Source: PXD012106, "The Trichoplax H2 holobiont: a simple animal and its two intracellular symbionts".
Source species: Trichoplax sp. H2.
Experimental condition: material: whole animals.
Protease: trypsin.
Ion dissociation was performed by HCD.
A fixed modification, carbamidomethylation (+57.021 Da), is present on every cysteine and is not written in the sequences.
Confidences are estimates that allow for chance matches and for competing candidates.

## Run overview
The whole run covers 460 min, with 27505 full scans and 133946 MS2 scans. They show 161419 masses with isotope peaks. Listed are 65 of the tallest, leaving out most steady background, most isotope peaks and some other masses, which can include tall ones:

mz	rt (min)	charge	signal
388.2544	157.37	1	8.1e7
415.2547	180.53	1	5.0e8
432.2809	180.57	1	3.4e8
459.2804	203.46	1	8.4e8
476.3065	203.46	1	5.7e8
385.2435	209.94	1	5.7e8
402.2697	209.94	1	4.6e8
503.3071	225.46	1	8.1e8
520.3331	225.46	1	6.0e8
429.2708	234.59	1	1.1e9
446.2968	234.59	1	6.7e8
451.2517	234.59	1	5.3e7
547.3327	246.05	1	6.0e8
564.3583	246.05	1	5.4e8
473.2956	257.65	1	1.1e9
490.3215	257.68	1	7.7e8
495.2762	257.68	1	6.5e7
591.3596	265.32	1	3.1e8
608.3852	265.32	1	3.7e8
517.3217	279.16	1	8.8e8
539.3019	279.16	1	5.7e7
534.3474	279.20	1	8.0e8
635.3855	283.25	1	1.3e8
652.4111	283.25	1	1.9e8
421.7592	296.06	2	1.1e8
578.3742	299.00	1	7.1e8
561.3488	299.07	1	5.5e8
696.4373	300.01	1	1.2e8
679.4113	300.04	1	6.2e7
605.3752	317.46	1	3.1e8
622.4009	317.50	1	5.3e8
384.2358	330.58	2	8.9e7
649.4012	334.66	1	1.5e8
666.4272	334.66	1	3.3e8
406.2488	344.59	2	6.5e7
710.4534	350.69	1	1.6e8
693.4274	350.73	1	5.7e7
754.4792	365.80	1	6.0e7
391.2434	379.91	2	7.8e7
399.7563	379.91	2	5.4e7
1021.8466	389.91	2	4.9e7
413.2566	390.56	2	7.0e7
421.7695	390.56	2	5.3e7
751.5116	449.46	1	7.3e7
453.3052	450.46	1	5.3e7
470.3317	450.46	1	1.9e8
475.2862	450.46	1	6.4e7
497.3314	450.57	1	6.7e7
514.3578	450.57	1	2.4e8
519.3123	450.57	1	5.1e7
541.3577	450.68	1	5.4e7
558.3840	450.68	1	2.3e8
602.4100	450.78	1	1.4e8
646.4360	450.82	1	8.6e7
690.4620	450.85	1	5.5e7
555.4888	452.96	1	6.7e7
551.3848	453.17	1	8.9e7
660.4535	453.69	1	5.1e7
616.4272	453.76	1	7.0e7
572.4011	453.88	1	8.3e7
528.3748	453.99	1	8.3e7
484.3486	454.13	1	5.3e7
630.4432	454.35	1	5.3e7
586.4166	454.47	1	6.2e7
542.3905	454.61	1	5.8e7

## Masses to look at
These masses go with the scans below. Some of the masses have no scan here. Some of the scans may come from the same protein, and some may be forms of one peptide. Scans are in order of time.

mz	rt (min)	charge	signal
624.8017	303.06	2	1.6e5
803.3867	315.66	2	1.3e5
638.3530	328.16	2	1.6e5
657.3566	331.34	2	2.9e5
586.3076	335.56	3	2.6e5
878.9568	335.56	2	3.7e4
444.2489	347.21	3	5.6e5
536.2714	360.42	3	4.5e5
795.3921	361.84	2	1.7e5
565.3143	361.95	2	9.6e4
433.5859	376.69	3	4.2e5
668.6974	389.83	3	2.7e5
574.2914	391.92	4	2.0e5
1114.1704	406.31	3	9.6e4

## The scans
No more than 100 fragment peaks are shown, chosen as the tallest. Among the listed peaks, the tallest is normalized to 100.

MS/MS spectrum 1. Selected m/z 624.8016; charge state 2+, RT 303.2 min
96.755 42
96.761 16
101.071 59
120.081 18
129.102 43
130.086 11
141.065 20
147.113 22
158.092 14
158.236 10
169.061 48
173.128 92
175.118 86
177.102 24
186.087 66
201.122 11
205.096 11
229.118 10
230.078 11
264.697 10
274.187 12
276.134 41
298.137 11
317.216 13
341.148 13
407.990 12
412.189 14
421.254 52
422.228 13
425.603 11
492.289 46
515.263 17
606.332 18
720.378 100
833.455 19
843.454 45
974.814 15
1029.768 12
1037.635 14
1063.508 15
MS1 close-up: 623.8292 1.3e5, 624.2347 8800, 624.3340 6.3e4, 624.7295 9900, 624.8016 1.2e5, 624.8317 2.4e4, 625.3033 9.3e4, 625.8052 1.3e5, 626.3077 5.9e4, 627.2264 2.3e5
Candidates:
- ANDDLNNAFVR: 99%
Fragment annotation: 120.081 imm F, 158.092 a2, 169.061 b2-NH3, 175.118 y1, 186.087 b2, 201.122 internal-DL-CO, 229.118 internal-DL, 230.078 internal-ND, 274.187 y2, 421.254 y3, 492.289 y4, 606.332 y5, 720.378 y6, 833.455 y7, 1063.508 y9

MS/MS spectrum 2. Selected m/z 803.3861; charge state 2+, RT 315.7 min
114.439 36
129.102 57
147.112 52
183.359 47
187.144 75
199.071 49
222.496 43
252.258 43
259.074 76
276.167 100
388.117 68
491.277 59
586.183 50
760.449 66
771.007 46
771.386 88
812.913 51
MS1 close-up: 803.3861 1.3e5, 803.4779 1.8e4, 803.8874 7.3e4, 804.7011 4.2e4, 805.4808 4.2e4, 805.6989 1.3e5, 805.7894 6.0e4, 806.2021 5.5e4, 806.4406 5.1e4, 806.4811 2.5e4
Candidates:
- [Gln->pyro-Glu]-QM[Oxidation]ESEIEGIVKESK: 90%
Fragment annotation: 129.102 y1-H2O, 147.112 y1, 259.074 b2, 388.117 b3, 491.277 y4, 586.183 b5-H2O, 760.449 y7, 771.386 prec-CH4SO 2+

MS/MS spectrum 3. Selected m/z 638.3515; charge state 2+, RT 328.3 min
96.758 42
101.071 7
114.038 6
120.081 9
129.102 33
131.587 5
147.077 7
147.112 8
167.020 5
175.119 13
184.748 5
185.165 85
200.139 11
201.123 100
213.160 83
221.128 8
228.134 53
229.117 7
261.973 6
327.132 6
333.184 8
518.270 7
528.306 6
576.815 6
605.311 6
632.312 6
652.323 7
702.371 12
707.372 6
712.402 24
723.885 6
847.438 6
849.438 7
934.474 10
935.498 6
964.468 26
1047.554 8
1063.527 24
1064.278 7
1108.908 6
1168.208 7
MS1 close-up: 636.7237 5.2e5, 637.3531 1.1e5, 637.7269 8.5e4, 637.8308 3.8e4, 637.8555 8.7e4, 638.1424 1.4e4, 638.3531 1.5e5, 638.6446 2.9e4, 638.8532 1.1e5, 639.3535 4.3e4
Candidates:
- VLVDFSSPNVAK: 99%
Fragment annotation: 120.081 imm F, 129.102 y1-H2O, 147.112 y1, 185.165 a2, 200.139 y2-H2O, 201.123 y2-NH3, 213.160 b2, 528.306 y5, 702.371 y7, 849.438 y8, 964.468 y9, 1063.527 y10

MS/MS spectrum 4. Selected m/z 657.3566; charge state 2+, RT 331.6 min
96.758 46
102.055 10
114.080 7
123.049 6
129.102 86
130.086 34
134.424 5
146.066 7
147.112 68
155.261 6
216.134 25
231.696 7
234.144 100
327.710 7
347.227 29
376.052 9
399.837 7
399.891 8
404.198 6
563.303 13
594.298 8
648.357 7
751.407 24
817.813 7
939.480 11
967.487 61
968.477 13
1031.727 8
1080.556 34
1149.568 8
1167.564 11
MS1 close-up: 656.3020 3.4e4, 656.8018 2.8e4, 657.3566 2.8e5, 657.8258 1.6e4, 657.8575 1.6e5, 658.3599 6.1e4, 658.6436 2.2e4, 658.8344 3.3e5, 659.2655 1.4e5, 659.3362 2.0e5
Candidates:
- [Gln->pyro-Glu]-QAALRLDSELSK: 90%
Fragment annotation: 102.055 imm E, 129.102 y1-H2O, 130.086 y1-NH3, 147.112 y1, 216.134 y2-H2O, 234.144 y2, 347.227 y3, 563.303 y5, 648.357 prec-H2O 2+, 751.407 b7, 939.480 a9, 967.487 b9, 1080.556 b10

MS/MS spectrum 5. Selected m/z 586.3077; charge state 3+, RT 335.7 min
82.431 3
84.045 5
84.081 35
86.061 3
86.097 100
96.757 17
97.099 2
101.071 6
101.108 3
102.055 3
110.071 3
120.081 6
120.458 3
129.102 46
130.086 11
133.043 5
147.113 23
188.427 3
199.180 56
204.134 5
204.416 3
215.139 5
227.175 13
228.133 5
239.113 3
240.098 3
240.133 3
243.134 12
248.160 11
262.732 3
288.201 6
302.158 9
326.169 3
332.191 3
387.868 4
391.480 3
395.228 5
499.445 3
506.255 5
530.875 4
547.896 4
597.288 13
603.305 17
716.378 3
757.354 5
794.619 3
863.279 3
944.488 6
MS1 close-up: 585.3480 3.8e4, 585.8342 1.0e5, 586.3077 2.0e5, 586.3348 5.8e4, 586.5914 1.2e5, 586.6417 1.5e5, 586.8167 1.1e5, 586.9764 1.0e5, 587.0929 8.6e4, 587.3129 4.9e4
Candidates:
- LIQQLEKDADPSSQGK: 90%
Fragment annotation: 84.045 imm E-H2O, 84.081 imm K-NH3, 86.097 imm L/I, 101.071 imm Q, 101.108 imm K, 102.055 imm E, 129.102 y1-H2O, 130.086 y1-NH3, 147.113 y1, 199.180 a2, 204.134 y2, 215.139 internal-LE-CO, 227.175 b2, 243.134 internal-LE, 302.158 y6 2+, 332.191 y3, 506.255 y5, 603.305 y6, 757.354 y14-NH3 2+

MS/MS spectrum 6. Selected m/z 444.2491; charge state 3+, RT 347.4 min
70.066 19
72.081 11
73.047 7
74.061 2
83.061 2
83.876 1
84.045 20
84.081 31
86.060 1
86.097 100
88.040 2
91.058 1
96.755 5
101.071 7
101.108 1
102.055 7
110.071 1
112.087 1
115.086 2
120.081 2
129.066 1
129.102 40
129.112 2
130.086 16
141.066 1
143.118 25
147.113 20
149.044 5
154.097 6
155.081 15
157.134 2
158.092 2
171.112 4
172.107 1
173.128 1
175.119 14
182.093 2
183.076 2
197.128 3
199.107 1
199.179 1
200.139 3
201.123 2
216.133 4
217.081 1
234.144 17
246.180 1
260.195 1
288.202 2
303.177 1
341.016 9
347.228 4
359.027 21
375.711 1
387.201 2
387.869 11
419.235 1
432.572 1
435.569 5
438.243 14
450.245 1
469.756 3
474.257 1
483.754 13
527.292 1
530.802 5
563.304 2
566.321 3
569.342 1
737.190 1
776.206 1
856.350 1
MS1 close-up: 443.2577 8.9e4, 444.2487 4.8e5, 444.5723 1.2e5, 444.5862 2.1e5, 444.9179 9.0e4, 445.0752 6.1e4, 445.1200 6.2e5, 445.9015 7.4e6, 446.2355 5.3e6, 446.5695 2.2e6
Relative to scan 4, this peptide measures about 17.03 Da heavier. The peaks in common include that scan's y1, y2, y3 and y5.
Candidates:
- QAALRLDSELSK: 99%
Fragment annotation: 74.061 y1 2+, 84.045 imm E-H2O, 84.081 imm K-NH3, 86.097 imm L/I, 88.040 imm D, 101.071 a1, 101.108 imm K, 102.055 imm E, 112.087 imm R-NH3, 129.102 y1-H2O, 129.112 imm R, 130.086 y1-NH3, 147.113 y1, 172.107 a2, 173.128 internal-LS-CO, 182.093 b2-H2O, 183.076 b2-NH3, 201.123 internal-LS, 216.133 y2-H2O, 217.081 internal-SE, 234.144 y2, 347.228 y3, 387.201 y7-H2O 2+, 419.235 b8-H2O 2+, 438.243 prec-H2O 3+, 474.257 y8 2+, 483.754 b9-H2O 2+, 530.802 y9 2+, 563.304 y5, 566.321 y10 2+

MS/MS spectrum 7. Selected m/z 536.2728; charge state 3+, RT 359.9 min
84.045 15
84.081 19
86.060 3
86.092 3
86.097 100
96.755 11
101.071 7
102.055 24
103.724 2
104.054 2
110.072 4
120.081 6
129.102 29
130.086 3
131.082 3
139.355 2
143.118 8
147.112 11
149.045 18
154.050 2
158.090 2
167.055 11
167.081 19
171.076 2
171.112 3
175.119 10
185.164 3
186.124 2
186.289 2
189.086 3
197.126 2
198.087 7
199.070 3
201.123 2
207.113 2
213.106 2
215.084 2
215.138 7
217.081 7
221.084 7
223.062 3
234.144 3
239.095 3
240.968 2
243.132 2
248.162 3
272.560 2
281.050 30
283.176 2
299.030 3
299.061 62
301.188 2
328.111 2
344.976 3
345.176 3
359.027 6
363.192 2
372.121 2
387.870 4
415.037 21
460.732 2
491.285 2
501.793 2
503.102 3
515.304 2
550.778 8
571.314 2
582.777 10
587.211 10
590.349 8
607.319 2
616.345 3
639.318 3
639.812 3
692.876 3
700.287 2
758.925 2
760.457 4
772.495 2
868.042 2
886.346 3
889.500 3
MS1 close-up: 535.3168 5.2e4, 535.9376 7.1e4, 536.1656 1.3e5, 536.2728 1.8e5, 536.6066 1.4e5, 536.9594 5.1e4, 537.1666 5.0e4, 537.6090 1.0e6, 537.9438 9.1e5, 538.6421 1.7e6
Against scan 2, the neutral mass is about 1.04 Da heavier. Recurring here: that scan's y1, y4 and y7.
Candidates:
- QMESEIEGIVKESK: 99%
Fragment annotation: 84.045 imm E-H2O, 84.081 imm K-NH3, 86.097 imm L/I, 101.071 a1, 102.055 imm E, 104.054 imm M, 129.102 y1-H2O, 130.086 y1-NH3, 147.112 y1, 234.144 y2, 345.176 y3-H2O, 363.192 y3, 372.121 b3-NH3, 491.285 y4, 501.793 y9 2+, 587.211 b5-H2O, 590.349 y5, 760.457 y7, 889.500 y8

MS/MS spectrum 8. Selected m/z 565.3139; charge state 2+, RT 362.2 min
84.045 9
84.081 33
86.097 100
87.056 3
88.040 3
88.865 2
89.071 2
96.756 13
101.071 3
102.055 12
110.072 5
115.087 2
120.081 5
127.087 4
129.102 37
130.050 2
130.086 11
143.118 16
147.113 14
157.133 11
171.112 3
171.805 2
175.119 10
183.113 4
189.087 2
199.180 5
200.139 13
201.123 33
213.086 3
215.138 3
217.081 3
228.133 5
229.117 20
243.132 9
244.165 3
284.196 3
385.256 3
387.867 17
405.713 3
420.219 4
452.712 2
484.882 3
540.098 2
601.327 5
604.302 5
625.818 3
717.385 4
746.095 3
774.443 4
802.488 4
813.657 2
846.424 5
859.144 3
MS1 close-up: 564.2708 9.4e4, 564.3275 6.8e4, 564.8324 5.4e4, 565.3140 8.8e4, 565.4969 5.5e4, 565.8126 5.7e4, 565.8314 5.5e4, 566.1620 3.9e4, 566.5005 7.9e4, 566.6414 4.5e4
Candidates:
- GLLELDEGRK: 65%
Fragment annotation: 84.045 imm E-H2O, 84.081 imm K-NH3, 86.097 imm L/I, 88.040 imm D, 102.055 imm E, 129.102 y1-H2O, 130.086 y1-NH3, 143.118 a2, 147.113 y1, 171.112 b2, 284.196 b3, 604.302 y5, 717.385 y6, 846.424 y7

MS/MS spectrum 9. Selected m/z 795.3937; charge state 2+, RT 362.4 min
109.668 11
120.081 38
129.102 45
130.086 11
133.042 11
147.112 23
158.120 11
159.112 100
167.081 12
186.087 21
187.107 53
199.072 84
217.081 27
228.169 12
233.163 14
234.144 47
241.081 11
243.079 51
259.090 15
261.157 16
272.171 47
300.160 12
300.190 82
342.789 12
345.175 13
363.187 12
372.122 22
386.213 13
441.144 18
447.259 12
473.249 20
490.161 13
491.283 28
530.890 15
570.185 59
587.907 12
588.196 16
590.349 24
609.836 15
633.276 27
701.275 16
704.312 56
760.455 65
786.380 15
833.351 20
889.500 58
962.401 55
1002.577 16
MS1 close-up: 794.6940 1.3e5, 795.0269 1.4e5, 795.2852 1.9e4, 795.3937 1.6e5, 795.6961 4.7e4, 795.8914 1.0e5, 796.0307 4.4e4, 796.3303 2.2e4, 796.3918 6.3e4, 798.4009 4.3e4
Against scan 2, this peptide measures about 15.98 Da lighter. Shared peaks include that scan's y1, y4 and y7. Shifted by that mass: that scan's b3 to 372.122.
Candidates:
- [Gln->pyro-Glu]-QMESEIEGIVKESK: 99%
Fragment annotation: 129.102 y1-H2O, 130.086 y1-NH3, 147.112 y1, 234.144 y2, 243.079 b2, 345.175 y3-H2O, 363.187 y3, 372.122 b3, 441.144 b4-H2O, 491.283 y4, 570.185 b5-H2O, 588.196 b5, 590.349 y5, 609.836 y11 2+, 701.275 b6, 760.455 y7, 786.380 prec-H2O 2+, 889.500 y8, 1002.577 y9

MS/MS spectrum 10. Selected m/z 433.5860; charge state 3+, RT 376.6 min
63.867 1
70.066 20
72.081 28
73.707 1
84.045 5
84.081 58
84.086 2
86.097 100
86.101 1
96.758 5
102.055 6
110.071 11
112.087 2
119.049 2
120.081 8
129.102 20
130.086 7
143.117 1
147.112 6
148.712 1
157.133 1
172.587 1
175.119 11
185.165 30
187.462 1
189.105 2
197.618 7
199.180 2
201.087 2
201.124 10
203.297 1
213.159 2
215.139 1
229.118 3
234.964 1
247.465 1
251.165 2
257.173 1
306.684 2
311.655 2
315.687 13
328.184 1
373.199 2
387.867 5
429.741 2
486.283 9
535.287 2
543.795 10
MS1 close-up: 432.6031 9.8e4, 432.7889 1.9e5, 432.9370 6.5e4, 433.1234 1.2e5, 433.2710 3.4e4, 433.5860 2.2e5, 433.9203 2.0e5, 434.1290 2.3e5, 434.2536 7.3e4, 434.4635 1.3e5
Candidates:
- LVDLLDEGIRR: 99%
Fragment annotation: 72.081 imm V, 84.045 imm E-H2O, 86.097 imm L/I, 102.055 imm E, 112.087 imm R-NH3, 175.119 y1, 185.165 a2, 201.124 internal-DL-CO, 213.159 b2, 229.118 internal-DL, 251.165 y4 2+, 306.684 y5-H2O 2+, 315.687 y5 2+, 328.184 b3, 373.199 y6 2+, 429.741 y7 2+, 486.283 y8 2+, 535.287 y9-NH3 2+, 543.795 y9 2+

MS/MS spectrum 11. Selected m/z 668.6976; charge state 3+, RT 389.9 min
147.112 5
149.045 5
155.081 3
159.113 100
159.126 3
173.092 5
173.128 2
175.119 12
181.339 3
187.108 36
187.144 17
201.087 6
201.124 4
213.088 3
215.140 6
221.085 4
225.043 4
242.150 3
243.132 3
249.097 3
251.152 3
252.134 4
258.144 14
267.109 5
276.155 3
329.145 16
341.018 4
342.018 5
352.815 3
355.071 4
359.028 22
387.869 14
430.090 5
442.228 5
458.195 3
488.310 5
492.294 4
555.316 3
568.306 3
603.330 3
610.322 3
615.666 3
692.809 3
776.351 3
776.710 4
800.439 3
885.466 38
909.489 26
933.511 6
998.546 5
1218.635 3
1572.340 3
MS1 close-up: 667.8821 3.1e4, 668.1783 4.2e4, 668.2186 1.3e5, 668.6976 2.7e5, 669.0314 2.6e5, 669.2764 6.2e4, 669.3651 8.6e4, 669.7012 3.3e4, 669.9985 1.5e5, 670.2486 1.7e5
Candidates:
- SVAEQIIQHLPANDVLEK: 99%
Fragment annotation: 147.112 y1, 159.113 a2, 173.092 internal-AE-CO, 187.108 b2, 201.087 internal-AE, 215.140 internal-LE-CO, 242.150 internal-QI, 243.132 internal-LE, 258.144 b3, 276.155 y2, 329.145 internal-AEQ, 442.228 internal-AEQI, 488.310 y4, 492.294 internal-IIQH, 568.306 y10 2+, 603.330 y5, 610.322 b6-H2O, 800.439 y14-H2O 2+, 885.466 y8, 909.489 y16 2+, 998.546 y9

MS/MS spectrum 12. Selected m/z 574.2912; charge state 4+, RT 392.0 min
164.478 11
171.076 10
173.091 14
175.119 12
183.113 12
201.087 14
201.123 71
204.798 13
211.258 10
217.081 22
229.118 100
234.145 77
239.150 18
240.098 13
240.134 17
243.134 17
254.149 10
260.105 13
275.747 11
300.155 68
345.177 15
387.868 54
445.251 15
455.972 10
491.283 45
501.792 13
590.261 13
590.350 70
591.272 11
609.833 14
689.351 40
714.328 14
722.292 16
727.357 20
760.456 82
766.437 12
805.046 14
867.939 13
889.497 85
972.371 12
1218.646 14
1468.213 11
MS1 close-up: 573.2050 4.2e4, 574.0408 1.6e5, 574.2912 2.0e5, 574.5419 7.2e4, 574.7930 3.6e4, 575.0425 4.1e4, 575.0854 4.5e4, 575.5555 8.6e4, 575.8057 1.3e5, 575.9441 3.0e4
Candidates:
- IDAMQKQMESEIEGIVKESK isolated at M+1: 99%
Fragment annotation: 173.091 y3-H2O 2+, 201.123 a2, 217.081 internal-ES, 229.118 b2, 234.145 y2, 243.134 internal-EI, 260.105 internal-MQ, 300.155 b3, 345.177 y3-H2O, 445.251 y8 2+, 491.283 y4, 501.792 y9 2+, 590.350 y5, 609.833 y11 2+, 727.357 y19 3+, 760.456 y7, 889.497 y8, 1218.646 y11

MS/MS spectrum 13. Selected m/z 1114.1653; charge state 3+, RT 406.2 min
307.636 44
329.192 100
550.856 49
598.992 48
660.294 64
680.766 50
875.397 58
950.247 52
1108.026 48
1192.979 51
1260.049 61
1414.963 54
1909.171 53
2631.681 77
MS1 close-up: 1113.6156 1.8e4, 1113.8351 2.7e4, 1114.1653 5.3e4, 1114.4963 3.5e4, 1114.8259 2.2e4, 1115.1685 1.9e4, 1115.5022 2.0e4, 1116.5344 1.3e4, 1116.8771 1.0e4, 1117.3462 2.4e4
Candidates:
- ATDDKLSEIDWALNMEICDMINTSEDGPR isolated at M+1: 60%
Fragment annotation: 329.192 y3, 660.294 y6, 875.397 y8

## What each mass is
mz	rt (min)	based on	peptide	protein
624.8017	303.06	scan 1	ANDDLNNAFVR	VHS domain-containing protein (B3RMS9)
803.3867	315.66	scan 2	[Gln->pyro-Glu]-QM[Oxidation]ESEIEGIVKESK	ATP synthase subunit d, mitochondrial (B3SCZ7)
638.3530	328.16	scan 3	VLVDFSSPNVAK	Arginine--tRNA ligase, cytoplasmic (B3RY80)
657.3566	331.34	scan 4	[Gln->pyro-Glu]-QAALRLDSELSK	ATP synthase subunit d, mitochondrial (B3SCZ7)
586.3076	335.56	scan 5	LIQQLEKDADPSSQGK	Arginine--tRNA ligase, cytoplasmic (B3RY80)
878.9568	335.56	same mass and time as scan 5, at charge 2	LIQQLEKDADPSSQGK	Arginine--tRNA ligase, cytoplasmic (B3RY80)
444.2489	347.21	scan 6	QAALRLDSELSK	ATP synthase subunit d, mitochondrial (B3SCZ7)
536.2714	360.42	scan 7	QMESEIEGIVKESK	ATP synthase subunit d, mitochondrial (B3SCZ7)
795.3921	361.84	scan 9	[Gln->pyro-Glu]-QMESEIEGIVKESK	ATP synthase subunit d, mitochondrial (B3SCZ7)
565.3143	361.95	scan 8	GLLELDEGRK (uncertain)	Arginine--tRNA ligase, cytoplasmic (B3RY80), if the peptide is right
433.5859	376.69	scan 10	LVDLLDEGIRR	Arginine--tRNA ligase, cytoplasmic (B3RY80)
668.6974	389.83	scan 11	SVAEQIIQHLPANDVLEK	Arginine--tRNA ligase, cytoplasmic (B3RY80)
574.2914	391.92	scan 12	IDAMQKQMESEIEGIVKESK isolated at M+1	ATP synthase subunit d, mitochondrial (B3SCZ7)
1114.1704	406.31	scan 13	ATDDKLSEIDWALNMEICDMINTSEDGPR isolated at M+1 (uncertain)	VHS domain-containing protein (B3RMS9), if the peptide is right

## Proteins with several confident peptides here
- Scans 2, 4, 6, 7, 9 and 12: 3 peptides of ATP synthase subunit d, mitochondrial (TRIADDRAFT_36784, B3SCZ7, Trichoplax adhaerens). These scans cover residues 88-119 of its 155 residues.
- Scans 3, 5, 10 and 11: 4 peptides of Arginine--tRNA ligase, cytoplasmic (TRIADDRAFT_56467, B3RY80, Trichoplax adhaerens). These scans cover residues 25-40, 144-161, 202-213 and 470-480 of its 668 residues. Scan 8 may belong here too.